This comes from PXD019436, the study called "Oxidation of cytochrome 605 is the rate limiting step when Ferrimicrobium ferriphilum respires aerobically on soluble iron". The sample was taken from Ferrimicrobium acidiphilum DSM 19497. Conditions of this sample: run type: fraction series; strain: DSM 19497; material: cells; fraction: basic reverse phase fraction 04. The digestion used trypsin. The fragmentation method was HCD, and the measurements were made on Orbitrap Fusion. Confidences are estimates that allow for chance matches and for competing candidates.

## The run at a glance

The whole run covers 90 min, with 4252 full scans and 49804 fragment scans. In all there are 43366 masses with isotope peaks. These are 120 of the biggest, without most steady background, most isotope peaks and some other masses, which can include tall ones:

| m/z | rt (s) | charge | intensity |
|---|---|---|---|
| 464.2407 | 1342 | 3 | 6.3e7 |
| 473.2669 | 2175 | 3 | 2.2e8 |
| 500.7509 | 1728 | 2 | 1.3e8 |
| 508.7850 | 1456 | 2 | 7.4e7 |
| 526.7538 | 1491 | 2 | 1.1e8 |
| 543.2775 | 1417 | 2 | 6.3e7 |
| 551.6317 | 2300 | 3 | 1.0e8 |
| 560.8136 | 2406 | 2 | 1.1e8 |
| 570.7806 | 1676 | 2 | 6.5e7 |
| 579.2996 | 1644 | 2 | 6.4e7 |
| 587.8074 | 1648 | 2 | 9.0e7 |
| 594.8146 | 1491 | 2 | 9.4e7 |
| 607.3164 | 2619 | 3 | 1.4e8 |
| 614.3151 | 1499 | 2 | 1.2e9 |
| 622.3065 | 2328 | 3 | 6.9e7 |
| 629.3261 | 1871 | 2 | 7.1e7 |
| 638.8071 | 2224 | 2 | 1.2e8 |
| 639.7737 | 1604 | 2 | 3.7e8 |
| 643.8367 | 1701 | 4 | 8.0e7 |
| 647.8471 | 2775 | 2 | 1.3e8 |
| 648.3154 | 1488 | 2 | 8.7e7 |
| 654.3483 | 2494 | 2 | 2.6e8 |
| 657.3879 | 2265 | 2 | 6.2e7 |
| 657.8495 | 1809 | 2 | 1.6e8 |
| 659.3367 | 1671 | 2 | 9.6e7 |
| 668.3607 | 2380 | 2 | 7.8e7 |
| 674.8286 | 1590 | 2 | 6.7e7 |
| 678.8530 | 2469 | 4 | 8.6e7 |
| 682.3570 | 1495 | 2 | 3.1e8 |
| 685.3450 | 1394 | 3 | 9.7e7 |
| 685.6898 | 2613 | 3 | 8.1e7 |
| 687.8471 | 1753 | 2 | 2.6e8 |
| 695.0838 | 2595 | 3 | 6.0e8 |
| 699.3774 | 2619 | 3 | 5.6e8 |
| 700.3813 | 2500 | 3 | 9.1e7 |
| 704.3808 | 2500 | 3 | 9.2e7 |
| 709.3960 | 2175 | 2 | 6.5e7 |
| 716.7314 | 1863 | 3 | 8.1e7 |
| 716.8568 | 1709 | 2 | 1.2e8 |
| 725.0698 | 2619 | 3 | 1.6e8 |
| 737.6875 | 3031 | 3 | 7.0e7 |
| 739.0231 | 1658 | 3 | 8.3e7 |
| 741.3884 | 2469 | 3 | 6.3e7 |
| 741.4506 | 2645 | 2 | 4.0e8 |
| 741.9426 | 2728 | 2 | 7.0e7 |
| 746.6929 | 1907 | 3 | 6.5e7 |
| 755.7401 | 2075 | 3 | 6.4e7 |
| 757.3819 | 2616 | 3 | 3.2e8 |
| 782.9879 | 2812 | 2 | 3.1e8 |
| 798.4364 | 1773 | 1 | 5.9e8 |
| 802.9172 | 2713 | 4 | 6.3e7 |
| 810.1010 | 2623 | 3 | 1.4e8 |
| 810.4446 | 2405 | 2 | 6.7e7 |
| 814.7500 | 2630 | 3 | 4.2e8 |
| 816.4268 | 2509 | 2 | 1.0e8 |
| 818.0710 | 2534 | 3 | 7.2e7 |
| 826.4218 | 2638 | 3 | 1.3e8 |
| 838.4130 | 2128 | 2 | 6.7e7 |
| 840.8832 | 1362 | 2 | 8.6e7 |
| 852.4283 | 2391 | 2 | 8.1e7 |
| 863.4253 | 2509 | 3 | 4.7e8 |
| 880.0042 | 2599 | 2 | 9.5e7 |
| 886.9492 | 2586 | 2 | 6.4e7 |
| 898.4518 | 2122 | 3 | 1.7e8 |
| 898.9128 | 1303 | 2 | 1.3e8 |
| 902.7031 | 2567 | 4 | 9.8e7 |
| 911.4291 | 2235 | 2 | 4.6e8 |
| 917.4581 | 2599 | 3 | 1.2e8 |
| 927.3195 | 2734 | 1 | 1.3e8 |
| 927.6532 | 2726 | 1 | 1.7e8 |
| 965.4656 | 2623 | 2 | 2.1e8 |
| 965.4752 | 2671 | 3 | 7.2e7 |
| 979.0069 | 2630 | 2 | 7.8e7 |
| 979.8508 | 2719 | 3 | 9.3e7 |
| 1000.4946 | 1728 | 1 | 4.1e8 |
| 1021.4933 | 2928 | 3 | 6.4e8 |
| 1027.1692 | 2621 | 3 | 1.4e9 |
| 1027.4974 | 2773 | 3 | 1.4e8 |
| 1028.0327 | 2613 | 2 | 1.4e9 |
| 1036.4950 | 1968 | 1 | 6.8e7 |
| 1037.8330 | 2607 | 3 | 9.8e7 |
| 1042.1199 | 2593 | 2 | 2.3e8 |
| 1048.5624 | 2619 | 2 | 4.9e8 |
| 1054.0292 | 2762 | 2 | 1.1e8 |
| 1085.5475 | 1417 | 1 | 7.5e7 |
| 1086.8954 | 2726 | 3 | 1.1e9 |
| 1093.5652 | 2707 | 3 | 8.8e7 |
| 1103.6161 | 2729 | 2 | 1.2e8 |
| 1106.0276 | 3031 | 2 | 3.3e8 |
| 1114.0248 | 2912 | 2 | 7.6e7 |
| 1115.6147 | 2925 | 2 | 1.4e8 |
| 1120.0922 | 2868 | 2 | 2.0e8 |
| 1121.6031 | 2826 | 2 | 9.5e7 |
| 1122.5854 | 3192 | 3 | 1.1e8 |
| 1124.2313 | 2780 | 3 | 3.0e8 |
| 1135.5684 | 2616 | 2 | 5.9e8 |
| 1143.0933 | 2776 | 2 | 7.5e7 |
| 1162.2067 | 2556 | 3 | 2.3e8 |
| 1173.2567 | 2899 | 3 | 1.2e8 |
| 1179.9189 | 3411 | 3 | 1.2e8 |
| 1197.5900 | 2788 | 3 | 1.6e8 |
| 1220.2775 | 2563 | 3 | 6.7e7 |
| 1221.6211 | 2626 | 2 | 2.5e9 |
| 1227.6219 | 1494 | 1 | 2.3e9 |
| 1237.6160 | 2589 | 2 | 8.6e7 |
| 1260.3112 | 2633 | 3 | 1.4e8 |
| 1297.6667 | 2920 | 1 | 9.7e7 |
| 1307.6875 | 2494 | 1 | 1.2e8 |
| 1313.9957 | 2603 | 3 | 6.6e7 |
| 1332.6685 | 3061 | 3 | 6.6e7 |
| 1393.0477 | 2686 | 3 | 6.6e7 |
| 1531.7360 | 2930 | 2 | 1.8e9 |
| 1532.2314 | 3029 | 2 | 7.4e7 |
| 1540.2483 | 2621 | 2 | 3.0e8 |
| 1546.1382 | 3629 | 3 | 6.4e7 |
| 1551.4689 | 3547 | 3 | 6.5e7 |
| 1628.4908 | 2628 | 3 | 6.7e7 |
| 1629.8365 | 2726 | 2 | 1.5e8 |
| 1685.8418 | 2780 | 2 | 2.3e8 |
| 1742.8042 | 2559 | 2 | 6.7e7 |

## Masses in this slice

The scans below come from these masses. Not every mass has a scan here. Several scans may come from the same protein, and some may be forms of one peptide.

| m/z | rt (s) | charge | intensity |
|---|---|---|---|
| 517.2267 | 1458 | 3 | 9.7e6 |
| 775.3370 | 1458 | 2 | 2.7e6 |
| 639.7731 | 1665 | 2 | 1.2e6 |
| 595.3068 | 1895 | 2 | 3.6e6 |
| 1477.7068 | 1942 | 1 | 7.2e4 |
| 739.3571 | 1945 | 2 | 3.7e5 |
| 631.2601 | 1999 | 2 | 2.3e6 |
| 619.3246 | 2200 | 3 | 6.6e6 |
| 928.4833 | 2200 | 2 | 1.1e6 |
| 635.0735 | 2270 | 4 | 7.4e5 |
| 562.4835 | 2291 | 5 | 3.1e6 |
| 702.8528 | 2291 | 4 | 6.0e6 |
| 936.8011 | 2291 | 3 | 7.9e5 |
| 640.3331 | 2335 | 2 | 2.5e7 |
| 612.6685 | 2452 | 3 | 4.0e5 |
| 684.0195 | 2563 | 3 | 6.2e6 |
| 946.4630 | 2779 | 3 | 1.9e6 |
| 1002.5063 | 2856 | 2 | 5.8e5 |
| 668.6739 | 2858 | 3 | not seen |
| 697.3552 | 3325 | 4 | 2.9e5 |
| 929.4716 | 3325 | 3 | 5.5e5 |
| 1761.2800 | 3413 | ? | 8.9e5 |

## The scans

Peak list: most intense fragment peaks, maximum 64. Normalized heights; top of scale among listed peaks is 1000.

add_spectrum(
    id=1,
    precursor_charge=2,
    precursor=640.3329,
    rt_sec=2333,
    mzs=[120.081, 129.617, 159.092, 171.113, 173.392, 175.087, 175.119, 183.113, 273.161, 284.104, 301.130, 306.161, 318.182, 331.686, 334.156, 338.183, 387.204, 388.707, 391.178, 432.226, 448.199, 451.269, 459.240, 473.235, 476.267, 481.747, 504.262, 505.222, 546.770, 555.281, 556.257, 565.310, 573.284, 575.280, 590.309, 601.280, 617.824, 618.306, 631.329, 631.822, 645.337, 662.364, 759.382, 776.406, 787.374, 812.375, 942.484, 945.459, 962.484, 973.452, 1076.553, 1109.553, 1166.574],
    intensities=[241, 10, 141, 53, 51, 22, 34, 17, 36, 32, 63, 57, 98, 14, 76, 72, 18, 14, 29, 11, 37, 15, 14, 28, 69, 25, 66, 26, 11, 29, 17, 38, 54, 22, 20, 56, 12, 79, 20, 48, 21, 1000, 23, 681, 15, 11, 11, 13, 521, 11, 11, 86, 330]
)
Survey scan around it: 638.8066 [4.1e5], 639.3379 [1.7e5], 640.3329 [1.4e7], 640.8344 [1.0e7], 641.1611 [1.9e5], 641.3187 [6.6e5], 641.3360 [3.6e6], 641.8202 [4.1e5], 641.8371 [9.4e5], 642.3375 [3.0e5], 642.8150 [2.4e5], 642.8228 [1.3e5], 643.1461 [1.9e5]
Annotation:
mz,ion
175.119,y1
338.183,y2
451.269,y3
565.310,y4
662.364,y5
331.686,y5^2
776.406,y6
388.707,y6^2
962.484,y7
481.747,y7^2
1109.553,y8
555.281,y8^2
1166.574,y9
171.113,b2
318.182,b3
504.262,b4
618.306,b5
942.484,b8
645.337,y5-17
759.382,y6-17
945.459,y7-17
473.235,y7-17^2
546.770,y8-17^2
575.280,y9-17^2
601.280,b5-17
812.375,b7-17
476.267,a4
590.309,a5
631.329,precursor-18^2
631.822,precursor-17^2
301.130,internal WN
306.161,internal FW-28
334.156,internal FW
391.178,internal GFW
448.199,internal FWN
505.222,internal GFWN
120.081,F immonium
159.092,W immonium
Putative peptide: IGFWNPNIYR (confidence 0.99)
Protein: Pseudomonalisin (pcp3, A0A0D8FWC4)

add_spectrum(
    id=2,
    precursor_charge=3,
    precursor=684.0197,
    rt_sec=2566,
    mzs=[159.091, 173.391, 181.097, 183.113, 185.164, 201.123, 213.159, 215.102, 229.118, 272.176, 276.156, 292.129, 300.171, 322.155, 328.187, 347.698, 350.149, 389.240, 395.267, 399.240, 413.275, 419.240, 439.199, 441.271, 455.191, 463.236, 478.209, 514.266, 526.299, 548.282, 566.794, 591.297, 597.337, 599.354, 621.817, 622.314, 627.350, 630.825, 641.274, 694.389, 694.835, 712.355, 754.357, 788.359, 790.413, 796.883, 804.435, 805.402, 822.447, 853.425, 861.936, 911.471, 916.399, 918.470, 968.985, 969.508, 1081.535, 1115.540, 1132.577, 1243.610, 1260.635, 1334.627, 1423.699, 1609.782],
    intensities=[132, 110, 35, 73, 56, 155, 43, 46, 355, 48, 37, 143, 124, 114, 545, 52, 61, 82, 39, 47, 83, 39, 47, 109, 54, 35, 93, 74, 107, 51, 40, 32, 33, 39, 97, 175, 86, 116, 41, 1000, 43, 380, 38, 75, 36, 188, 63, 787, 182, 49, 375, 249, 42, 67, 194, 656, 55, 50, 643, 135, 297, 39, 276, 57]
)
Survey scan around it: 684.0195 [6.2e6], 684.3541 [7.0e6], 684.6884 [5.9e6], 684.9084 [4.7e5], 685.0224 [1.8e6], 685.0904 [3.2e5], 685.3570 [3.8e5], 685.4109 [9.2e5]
Annotation:
mz,ion
276.156,y2
389.240,y3
526.299,y4
597.337,y5
694.389,y6
347.698,y6^2
822.447,y7
969.508,y8
1132.577,y9
566.794,y9^2
1260.635,y10
630.825,y10^2
1423.699,y11
712.355,y11^2
1609.782,y12
805.402,y12^2
861.936,y13^2
911.471,y14^2
968.985,y15^2
229.118,b2
328.187,b3
441.271,b4
627.350,b5
790.413,b6
918.470,b7
1081.535,b8
804.435,y7-18
1243.610,y10-17
621.817,y10-18^2
622.314,y10-17^2
796.883,y12-17^2
853.425,y13-17^2
201.123,a2
413.275,a4
599.354,a5
185.164,internal VL-28
213.159,internal VL
215.102,internal DV
272.176,internal LW-28
292.129,internal YQ
300.171,internal LW
322.155,internal WY-28
350.149,internal WY
399.240,internal VLW
419.240,internal PAHL
439.199,internal QYF
455.191,internal YQY
463.236,internal LWY
478.209,internal WYQ
514.266,internal DVLW
548.282,internal PAHLE
591.297,internal LWYQ
641.274,internal WYQY
159.091,W immonium
Putative peptide: LDVLWYQYFQPAHLEK (confidence 0.99)
Protein: Superoxide dismutase [Ni] (sodN, A0A0D8FWJ3)

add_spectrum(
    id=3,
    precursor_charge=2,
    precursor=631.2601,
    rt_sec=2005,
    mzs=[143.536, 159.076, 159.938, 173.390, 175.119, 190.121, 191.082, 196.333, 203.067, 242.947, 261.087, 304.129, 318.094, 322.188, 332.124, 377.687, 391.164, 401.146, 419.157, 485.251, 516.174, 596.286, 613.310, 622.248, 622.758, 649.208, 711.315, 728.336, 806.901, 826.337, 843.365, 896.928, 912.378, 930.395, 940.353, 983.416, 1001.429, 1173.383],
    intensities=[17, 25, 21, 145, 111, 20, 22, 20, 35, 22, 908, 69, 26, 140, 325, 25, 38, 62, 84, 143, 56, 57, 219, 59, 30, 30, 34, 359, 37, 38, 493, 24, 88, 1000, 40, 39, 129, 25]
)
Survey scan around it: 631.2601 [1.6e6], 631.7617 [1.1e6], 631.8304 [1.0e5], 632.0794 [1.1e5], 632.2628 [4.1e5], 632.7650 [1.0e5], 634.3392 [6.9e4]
Annotation:
mz,ion
175.119,y1
322.188,y2
485.251,y3
613.310,y4
728.336,y5
843.365,y6
930.395,y7
1001.429,y8
261.087,b2
332.124,b3
419.157,b4
649.208,b6
596.286,y4-17
711.315,y5-17
826.337,y6-17
912.378,y7-18
983.416,y8-18
401.146,b4-18
516.174,b5-18
304.129,a3
391.164,a4
159.076,internal AS
203.067,internal SD
318.094,internal SDD
Putative peptide: YN(-nh3)ASDDQYFR (confidence 0.70); alternatively anything else (confidence 0.30)
Protein: Superoxide dismutase [Ni] (sodN, A0A0D8FWJ3), if the peptide is right

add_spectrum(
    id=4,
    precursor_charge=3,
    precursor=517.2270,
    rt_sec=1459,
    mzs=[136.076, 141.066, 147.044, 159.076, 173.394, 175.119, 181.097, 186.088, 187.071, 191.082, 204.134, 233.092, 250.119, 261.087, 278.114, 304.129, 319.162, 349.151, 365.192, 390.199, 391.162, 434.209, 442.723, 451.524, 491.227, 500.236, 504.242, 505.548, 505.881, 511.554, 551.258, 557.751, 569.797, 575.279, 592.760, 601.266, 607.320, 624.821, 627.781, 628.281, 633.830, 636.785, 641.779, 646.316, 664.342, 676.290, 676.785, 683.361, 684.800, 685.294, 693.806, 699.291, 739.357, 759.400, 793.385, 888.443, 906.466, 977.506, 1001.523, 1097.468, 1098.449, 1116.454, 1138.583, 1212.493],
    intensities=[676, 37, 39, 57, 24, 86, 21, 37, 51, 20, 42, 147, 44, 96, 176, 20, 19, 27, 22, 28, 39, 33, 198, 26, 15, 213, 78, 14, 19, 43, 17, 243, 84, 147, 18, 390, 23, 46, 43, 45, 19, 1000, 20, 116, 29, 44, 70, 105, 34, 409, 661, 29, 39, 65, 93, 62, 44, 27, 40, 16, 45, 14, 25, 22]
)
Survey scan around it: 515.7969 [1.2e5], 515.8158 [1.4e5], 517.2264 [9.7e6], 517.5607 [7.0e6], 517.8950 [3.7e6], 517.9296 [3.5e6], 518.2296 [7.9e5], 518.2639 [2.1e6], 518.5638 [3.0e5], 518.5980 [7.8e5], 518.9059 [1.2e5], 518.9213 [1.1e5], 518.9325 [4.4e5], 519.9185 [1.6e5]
Annotation:
mz,ion
175.119,y1
442.723,y6^2
500.236,y7^2
557.751,y8^2
601.266,y9^2
636.785,y10^2
693.806,y11^2
278.114,b2
349.151,b3
739.357,y5-17
434.209,y6-17^2
491.227,y7-18^2
1097.468,y8-17
627.781,y10-18^2
684.800,y11-18^2
685.294,y11-17^2
261.087,b2-17
250.119,a2
511.554,precursor-17^3
141.066,internal AS-18
159.076,internal AS
186.088,internal NA
136.076,Y immonium
628.281,y10-18^2+i
Putative peptide: YNASDDQYFRDR (confidence 0.99)
Protein: Superoxide dismutase [Ni] (sodN, A0A0D8FWJ3)

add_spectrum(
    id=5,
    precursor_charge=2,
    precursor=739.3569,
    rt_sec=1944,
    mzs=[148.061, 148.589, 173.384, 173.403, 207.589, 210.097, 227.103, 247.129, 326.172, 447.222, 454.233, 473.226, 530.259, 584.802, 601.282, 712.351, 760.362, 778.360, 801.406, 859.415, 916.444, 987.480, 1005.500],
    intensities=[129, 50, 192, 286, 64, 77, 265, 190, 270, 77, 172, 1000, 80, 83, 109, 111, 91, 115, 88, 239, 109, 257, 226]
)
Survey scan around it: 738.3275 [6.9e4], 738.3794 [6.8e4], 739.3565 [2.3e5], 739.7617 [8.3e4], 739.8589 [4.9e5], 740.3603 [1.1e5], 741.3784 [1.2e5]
Annotation:
mz,ion
148.061,y1
247.129,y2
473.226,y4
601.282,y6
801.406,y8
778.360,b7
1005.500,b10
530.259,b5-18
760.362,b7-18
859.415,b8-18
916.444,b9-18
987.480,b10-18
227.103,internal PE
326.172,internal PEV
Putative peptide: FVETAETVGAPEVE (confidence 0.90)
Protein: HTH-type transcriptional activator CmpR (cmpR1, A0A0D8FX75)

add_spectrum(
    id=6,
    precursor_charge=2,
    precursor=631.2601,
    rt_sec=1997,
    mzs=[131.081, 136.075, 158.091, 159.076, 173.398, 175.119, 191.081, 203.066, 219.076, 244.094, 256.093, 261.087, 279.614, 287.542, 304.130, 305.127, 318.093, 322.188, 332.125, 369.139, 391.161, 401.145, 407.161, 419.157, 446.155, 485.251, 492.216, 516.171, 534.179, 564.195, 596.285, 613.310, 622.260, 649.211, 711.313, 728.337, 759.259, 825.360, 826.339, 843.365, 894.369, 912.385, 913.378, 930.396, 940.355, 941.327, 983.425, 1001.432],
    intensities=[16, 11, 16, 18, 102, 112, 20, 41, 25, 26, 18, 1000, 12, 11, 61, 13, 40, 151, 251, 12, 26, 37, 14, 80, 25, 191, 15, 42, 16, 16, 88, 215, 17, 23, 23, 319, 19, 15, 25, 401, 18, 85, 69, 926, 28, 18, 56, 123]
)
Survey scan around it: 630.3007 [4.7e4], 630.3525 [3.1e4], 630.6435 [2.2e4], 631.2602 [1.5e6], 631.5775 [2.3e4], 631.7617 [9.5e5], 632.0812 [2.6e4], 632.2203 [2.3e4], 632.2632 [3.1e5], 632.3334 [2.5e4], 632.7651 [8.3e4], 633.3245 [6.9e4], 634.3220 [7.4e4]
Annotation:
mz,ion
175.119,y1
322.188,y2
485.251,y3
613.310,y4
728.337,y5
843.365,y6
930.396,y7
1001.432,y8
261.087,b2
332.125,b3
419.157,b4
534.179,b5
649.211,b6
158.091,y1-17
596.285,y4-17
711.313,y5-17
825.360,y6-18
826.339,y6-17
912.385,y7-18
913.378,y7-17
983.425,y8-18
492.216,y8-18^2
401.145,b4-18
516.171,b5-18
759.259,b7-18
304.130,a3
391.161,a4
622.260,precursor-18^2
131.081,internal AS-28
159.076,internal AS
203.066,internal SD
244.094,internal DQ
256.093,internal N(-nh3)AS
318.093,internal SDD
446.155,internal SDDQ
136.075,Y immonium
Putative peptide: YN(-nh3)ASDDQYFR (confidence 0.70); alternatively anything else (confidence 0.30)
Protein: Superoxide dismutase [Ni] (sodN, A0A0D8FWJ3), if the peptide is right

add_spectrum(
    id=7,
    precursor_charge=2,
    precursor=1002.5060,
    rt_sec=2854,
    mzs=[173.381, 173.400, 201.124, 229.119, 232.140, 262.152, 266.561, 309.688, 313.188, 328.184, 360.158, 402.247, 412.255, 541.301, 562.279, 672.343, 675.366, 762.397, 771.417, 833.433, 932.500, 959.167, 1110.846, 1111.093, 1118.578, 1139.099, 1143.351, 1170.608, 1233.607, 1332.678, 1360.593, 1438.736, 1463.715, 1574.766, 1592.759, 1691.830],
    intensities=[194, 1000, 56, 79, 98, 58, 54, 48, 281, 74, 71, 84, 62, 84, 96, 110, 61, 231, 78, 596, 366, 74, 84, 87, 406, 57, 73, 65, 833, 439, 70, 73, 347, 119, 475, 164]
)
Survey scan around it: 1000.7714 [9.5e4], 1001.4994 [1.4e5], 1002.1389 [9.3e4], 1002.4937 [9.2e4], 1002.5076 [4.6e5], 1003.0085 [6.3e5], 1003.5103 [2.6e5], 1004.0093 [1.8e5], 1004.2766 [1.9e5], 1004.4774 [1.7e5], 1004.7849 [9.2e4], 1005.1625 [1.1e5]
Annotation:
mz,ion
232.140,y2
402.247,y4
562.279,y5
675.366,y6
762.397,y7
833.433,y8
932.500,y9
1118.578,y10
1233.607,y11
1332.678,y12
1463.715,y13
1592.759,y14
1691.830,y15
313.188,b3
412.255,b4
541.301,b5
672.343,b6
771.417,b7
1574.766,y14-18
201.124,internal SL
229.119,internal VE
360.158,internal VEM
Putative peptide: IAQVEMVDWVASLC(cam)GIGR (confidence 0.99)
Protein: Acetamidase/formamidase family protein (FEAC_17800, A0A0D8FTY4)

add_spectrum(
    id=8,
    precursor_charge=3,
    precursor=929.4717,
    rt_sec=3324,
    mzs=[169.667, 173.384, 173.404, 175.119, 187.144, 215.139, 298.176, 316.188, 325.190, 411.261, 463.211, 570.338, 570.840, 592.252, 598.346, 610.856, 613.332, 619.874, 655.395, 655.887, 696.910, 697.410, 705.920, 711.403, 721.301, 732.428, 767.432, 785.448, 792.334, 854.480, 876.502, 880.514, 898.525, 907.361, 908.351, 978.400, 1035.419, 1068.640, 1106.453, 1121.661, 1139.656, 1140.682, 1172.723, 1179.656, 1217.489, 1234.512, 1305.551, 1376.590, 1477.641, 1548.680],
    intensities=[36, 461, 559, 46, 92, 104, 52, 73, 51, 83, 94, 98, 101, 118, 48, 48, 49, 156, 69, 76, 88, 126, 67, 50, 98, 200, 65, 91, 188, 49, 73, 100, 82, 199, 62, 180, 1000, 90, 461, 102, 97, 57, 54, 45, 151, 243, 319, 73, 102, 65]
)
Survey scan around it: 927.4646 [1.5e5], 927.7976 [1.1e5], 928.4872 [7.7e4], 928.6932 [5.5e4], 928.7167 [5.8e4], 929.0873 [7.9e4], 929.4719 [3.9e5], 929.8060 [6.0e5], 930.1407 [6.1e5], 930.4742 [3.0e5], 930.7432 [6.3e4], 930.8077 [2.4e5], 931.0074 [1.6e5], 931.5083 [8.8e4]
Annotation:
mz,ion
175.119,y1
463.211,y3
592.252,y4
721.301,y5
792.334,y6
907.361,y7
978.400,y8
1035.419,y9
1106.453,y10
1234.512,y11
1305.551,y12
1376.590,y13
1477.641,y14
1548.680,y15
215.139,b2
316.188,b3
785.448,b8
898.525,b9
1068.640,b11
1139.656,b12
1217.489,y11-17
298.176,b3-18
411.261,b4-18
767.432,b8-18
880.514,b9-18
1121.661,b12-18
187.144,a2
Putative peptide: TLTLGEGLIAVAVATAAQAGADAEEC(cam)QR (confidence 0.99)
Protein: DegV domain-containing protein (FEAC_18170, A0A0D8FT53)

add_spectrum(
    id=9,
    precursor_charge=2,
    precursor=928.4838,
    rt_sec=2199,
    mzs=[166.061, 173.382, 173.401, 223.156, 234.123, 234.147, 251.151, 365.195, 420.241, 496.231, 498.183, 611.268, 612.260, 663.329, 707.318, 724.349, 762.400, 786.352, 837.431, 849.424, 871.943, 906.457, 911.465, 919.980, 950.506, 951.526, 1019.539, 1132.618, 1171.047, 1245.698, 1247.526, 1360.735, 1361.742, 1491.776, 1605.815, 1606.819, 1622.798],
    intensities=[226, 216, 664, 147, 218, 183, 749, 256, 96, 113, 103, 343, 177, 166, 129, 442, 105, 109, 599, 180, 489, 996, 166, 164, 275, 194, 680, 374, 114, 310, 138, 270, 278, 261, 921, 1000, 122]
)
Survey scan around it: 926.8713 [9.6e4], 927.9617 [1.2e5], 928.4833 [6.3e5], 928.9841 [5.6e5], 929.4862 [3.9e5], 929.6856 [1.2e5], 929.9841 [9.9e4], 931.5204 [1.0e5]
Annotation:
mz,ion
234.147,y2
663.329,y6
762.400,y7
849.424,y8
906.457,y9
1019.539,y10
1132.618,y11
1245.698,y12
1360.735,y13
1491.776,y14
1605.815,y15
871.943,y16^2
251.151,b2
365.195,b3
496.231,b4
611.268,b5
724.349,b6
837.431,b7
950.506,b8
1622.798,b15
707.318,b6-17
223.156,a2
919.980,precursor-17^2
1361.742,y13+i
1606.819,y15+i
Putative peptide: IHNMDLLLGSVNSDLSK (confidence 0.99)
Protein: Uncharacterized protein (FEAC_24890, A0A0D8FRP0)

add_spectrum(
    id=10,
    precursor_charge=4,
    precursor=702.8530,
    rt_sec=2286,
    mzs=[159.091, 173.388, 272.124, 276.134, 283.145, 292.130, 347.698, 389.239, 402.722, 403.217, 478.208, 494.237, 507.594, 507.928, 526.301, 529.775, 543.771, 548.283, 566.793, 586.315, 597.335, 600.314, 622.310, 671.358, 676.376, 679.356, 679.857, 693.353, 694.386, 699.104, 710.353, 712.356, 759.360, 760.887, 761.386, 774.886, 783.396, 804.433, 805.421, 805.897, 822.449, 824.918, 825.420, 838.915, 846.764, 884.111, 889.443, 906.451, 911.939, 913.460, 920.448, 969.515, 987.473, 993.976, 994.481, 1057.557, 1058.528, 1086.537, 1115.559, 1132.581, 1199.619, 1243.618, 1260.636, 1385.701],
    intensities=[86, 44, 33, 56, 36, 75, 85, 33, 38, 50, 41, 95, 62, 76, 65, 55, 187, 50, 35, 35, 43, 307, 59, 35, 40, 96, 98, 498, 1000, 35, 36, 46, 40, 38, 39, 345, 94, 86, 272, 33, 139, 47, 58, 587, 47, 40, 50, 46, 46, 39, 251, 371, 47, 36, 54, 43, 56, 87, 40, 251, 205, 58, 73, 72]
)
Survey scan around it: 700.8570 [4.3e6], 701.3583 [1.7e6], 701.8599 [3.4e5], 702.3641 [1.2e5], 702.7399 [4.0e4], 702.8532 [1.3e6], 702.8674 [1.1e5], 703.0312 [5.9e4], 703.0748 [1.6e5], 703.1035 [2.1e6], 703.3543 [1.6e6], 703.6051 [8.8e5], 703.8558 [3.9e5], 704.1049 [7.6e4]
Against scan 2, this peptide measures about 758.35 Da heavier. Recurring here: scan 2's y6, y6^2, y7, y8, y9, y9^2, y10 and y11^2. Moved by the same mass: that scan's b2 to 987.473 (b9 here), b3 to 1086.537 (b10 here), b4 to 1199.619 (b11 here), b5 to 1385.701 (b12 here).
Annotation:
mz,ion
389.239,y3
526.301,y4
597.335,y5
694.386,y6
347.698,y6^2
822.449,y7
969.515,y8
1132.581,y9
566.793,y9^2
1260.636,y10
712.356,y11^2
889.443,y21^3
272.124,b3
759.360,b7
987.473,b9
494.237,b9^2
1086.537,b10
543.771,b10^2
1199.619,b11
600.314,b11^2
1385.701,b12
693.353,b12^2
774.886,b13^2
838.915,b14^2
920.448,b15^2
993.976,b16^2
676.376,y6-18
804.433,y7-18
805.421,y7-17
402.722,y7-18^2
403.217,y7-17^2
1115.559,y9-17
1243.618,y10-17
622.310,y10-17^2
911.939,b15-17^2
276.134,internal FQ
292.130,internal YQ
478.208,internal WYQ
548.283,internal PAHLE
159.091,W immonium
994.481,b16^2+i
Putative peptide: AAEVNHHLDVLWYQYFQPAHLEK (confidence 0.99)
Protein: Superoxide dismutase [Ni] (sodN, A0A0D8FWJ3)

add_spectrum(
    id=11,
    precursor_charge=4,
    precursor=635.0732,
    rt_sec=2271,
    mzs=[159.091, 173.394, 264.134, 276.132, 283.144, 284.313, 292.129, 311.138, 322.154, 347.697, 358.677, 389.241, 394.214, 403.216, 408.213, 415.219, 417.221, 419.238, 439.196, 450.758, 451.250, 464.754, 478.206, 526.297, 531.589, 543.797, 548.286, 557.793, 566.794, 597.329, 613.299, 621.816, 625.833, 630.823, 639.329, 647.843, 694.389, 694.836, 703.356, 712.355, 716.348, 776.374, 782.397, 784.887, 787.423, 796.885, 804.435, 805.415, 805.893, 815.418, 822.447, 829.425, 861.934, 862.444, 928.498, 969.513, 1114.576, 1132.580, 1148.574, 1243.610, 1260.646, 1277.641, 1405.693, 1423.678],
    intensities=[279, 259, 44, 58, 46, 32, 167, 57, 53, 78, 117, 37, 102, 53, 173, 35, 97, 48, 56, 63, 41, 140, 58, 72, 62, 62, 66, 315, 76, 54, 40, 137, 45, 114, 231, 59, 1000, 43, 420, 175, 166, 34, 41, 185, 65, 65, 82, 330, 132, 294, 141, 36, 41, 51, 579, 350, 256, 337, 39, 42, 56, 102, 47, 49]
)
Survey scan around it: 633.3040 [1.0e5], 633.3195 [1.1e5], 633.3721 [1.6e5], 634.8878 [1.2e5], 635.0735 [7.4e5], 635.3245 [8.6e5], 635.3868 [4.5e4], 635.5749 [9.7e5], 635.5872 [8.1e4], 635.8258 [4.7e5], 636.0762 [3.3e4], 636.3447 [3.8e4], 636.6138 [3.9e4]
Against scan 10, the neutral mass is about 271.12 Da lighter. Recurring here: that scan's y6, y6^2, y7, y8, y9, y9^2, y10 and y11^2. Shifted by that mass, divided by the ion's charge: that scan's b9 to 716.348 (b6 here), b9^2 to 358.677 (b6^2 here), b10 to 815.418 (b7 here), b10^2 to 408.213 (b7^2 here), b11 to 928.498 (b8 here).
Annotation:
mz,ion
389.241,y3
526.297,y4
597.329,y5
694.389,y6
347.697,y6^2
822.447,y7
969.513,y8
1132.580,y9
566.794,y9^2
1260.646,y10
630.823,y10^2
712.355,y11^2
861.934,y13^2
716.348,b6
358.677,b6^2
815.418,b7
408.213,b7^2
928.498,b8
464.754,b8^2
1114.576,b9
557.793,b9^2
1277.641,b10
639.329,b10^2
1405.693,b11
703.356,b11^2
784.887,b12^2
804.435,y7-18
805.415,y7-17
403.216,y7-17^2
1243.610,y10-17
621.816,y10-18^2
796.885,y12-17^2
694.836,b11-17^2
776.374,b12-17^2
787.423,a7
264.134,internal YQ-28
276.132,internal FQ
283.144,internal YF-28
292.129,internal YQ
311.138,internal YF
419.238,internal PAHL
439.196,internal QYF
478.206,internal WYQ
548.286,internal PAHLE
159.091,W immonium
Putative peptide: VNHHLDVLWYQYFQPAHLEK (confidence 0.99)
Protein: Superoxide dismutase [Ni] (sodN, A0A0D8FWJ3)

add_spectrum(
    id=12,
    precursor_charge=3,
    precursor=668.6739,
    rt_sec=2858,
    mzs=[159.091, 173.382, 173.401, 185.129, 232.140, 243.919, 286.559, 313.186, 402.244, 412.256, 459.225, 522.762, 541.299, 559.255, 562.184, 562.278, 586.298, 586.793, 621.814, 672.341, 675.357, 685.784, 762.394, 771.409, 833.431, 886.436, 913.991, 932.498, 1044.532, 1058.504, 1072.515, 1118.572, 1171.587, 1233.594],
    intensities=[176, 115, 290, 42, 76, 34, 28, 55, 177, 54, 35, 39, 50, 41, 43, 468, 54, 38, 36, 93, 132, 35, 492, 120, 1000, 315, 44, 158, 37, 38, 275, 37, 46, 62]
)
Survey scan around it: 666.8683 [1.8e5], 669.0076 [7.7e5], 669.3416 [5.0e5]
The same neutral mass as scan 7, at another charge and at about the same time. The peaks in common include that scan's y4, y5, y6, y7, y8, y9, y10 and y11.
Annotation:
mz,ion
232.140,y2
402.244,y4
562.278,y5
675.357,y6
762.394,y7
833.431,y8
932.498,y9
1118.572,y10
1233.594,y11
185.129,b2
313.186,b3
412.256,b4
541.299,b5
672.341,b6
771.409,b7
886.436,b8
1072.515,b9
1171.587,b10
459.225,internal VEMV
159.091,W immonium
Putative peptide: IAQVEMVDWVASLC(cam)GIGR (confidence 0.99)
Protein: Acetamidase/formamidase family protein (FEAC_17800, A0A0D8FTY4)

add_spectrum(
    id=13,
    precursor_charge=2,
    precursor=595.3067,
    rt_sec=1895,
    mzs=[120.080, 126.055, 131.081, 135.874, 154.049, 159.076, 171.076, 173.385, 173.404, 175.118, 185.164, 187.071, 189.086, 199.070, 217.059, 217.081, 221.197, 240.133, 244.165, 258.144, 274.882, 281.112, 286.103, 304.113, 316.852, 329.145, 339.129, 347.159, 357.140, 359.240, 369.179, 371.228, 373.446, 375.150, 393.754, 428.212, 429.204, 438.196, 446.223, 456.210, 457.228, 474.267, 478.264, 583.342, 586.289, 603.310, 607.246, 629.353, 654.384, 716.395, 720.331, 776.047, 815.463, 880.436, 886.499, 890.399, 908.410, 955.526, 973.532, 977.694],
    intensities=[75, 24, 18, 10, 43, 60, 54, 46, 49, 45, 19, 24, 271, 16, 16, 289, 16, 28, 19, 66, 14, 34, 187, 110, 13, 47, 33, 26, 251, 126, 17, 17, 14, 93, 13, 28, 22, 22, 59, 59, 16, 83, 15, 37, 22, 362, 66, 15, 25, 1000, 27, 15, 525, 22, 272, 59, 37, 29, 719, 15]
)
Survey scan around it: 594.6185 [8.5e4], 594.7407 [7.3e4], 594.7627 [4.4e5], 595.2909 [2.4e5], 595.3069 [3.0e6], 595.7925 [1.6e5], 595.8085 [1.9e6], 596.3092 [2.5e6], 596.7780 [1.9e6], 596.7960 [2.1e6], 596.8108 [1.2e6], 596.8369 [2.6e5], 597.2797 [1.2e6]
Annotation:
mz,ion
175.118,y1
359.240,y3
474.267,y4
603.310,y5
716.395,y6
815.463,y7
886.499,y8
973.532,y9
217.081,b2
304.113,b3
375.150,b4
586.289,y5-17
955.526,y9-18
478.264,y9-18^2
199.070,b2-18
286.103,b3-18
357.140,b4-18
456.210,b5-18
189.086,a2
347.159,a4
131.081,internal SA-28
159.076,internal SA
187.071,internal DA
240.133,internal SAV-18
258.144,internal SAV
371.228,internal SAVI
457.228,internal VIED
Putative peptide: SESAVIEDALR (confidence 0.99)
Protein: Ribbon-helix-helix protein CopG domain-containing protein (FEAC_25430, A0A0D8FRE8)

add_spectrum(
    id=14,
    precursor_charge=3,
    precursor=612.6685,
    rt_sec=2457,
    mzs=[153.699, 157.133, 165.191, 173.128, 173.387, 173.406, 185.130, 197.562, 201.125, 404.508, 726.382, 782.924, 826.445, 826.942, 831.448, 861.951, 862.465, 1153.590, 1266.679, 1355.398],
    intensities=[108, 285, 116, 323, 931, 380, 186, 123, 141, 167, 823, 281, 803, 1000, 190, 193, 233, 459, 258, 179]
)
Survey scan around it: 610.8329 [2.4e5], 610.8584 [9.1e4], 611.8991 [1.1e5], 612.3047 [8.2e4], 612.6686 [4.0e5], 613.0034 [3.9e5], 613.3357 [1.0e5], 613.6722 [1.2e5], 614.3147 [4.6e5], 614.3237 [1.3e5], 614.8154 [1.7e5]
Annotation:
mz,ion
1153.590,y9
1266.679,y10
726.382,y12^2
782.924,y13^2
826.445,y14^2
861.951,y15^2
185.130,b2
157.133,a2
173.128,internal SI-28
201.125,internal SI
826.942,y14^2+i
Putative peptide: LASIGQISDIFWETKK (confidence 0.90)
Protein: Superoxide dismutase [Ni] (sodN, A0A0D8FWJ3)

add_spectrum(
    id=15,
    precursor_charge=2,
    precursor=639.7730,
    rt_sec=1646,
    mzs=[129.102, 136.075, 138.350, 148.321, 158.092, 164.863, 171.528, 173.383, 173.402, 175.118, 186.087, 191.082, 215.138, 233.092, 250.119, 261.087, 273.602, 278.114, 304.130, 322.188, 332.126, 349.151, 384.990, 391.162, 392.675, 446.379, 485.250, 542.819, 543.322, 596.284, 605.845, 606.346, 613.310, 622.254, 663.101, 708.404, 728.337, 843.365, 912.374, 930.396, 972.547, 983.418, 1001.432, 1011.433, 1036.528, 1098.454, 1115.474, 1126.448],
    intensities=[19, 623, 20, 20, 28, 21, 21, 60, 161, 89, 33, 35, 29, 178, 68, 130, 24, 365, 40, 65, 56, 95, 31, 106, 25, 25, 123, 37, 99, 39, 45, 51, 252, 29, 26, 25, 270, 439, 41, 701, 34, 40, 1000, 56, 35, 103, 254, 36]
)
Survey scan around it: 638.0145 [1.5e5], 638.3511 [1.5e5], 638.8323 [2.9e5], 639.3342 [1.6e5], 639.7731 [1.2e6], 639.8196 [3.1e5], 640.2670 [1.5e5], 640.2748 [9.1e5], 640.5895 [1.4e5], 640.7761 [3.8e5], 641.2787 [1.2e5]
Relative to scan 4, the neutral mass is about 271.13 Da lighter. Recurring here: that scan's b2, b3 and y1.
Annotation:
mz,ion
175.118,y1
322.188,y2
485.250,y3
613.310,y4
728.337,y5
843.365,y6
930.396,y7
1001.432,y8
1115.474,y9
278.114,b2
349.151,b3
158.092,y1-17
596.284,y4-17
983.418,y8-18
1098.454,y9-17
261.087,b2-17
332.126,b3-17
250.119,a2
186.087,internal NA
136.075,Y immonium
Putative peptide: YNASDDQYFR (confidence 0.99)
Protein: Superoxide dismutase [Ni] (sodN, A0A0D8FWJ3)

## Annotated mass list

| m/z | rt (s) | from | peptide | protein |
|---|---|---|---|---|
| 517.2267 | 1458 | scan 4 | YNASDDQYFRDR | sodN |
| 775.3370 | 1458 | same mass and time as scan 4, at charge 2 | YNASDDQYFRDR | sodN |
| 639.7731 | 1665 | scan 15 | YNASDDQYFR | sodN |
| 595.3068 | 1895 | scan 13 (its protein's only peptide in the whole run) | SESAVIEDALR | Ribbon-helix-helix protein CopG domain-containing protein (A0A0D8FRE8) (rests on one peptide) |
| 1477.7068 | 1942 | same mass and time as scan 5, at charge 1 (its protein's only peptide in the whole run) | FVETAETVGAPEVE | cmpR1 (rests on one peptide) |
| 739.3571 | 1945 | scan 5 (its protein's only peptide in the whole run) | FVETAETVGAPEVE | cmpR1 (rests on one peptide) |
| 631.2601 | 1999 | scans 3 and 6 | YN(-nh3)ASDDQYFR (uncertain) | sodN, if the peptide is right |
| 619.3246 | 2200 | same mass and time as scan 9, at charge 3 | IHNMDLLLGSVNSDLSK | Uncharacterized protein (A0A0D8FRP0) |
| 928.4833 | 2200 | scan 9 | IHNMDLLLGSVNSDLSK | Uncharacterized protein (A0A0D8FRP0) |
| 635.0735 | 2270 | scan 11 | VNHHLDVLWYQYFQPAHLEK | sodN |
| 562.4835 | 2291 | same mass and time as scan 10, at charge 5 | AAEVNHHLDVLWYQYFQPAHLEK | sodN |
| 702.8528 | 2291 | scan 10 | AAEVNHHLDVLWYQYFQPAHLEK | sodN |
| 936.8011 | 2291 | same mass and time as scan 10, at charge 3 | AAEVNHHLDVLWYQYFQPAHLEK | sodN |
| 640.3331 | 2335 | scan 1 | IGFWNPNIYR | pcp3 |
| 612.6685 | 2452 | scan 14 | LASIGQISDIFWETKK | sodN |
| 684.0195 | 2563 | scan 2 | LDVLWYQYFQPAHLEK | sodN |
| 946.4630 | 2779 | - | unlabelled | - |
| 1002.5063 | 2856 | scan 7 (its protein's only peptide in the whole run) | IAQVEMVDWVASLC(cam)GIGR | Acetamidase/formamidase family protein (A0A0D8FTY4) (rests on one peptide) |
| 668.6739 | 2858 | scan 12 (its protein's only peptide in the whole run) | IAQVEMVDWVASLC(cam)GIGR | Acetamidase/formamidase family protein (A0A0D8FTY4) (rests on one peptide) |
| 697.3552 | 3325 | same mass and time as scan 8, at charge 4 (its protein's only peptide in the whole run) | TLTLGEGLIAVAVATAAQAGADAEEC(cam)QR | DegV domain-containing protein (A0A0D8FT53) (rests on one peptide) |
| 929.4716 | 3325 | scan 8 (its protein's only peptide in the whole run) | TLTLGEGLIAVAVATAAQAGADAEEC(cam)QR | DegV domain-containing protein (A0A0D8FT53) (rests on one peptide) |
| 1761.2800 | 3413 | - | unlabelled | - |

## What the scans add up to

- Scans 2, 4, 10, 11, 14 and 15: 6 peptides of Superoxide dismutase [Ni] (sodN, A0A0D8FWJ3). These scans cover residues 115-126, 135-157 and 188-203 of its 203 residues. Scans 3 and 6 may belong here too.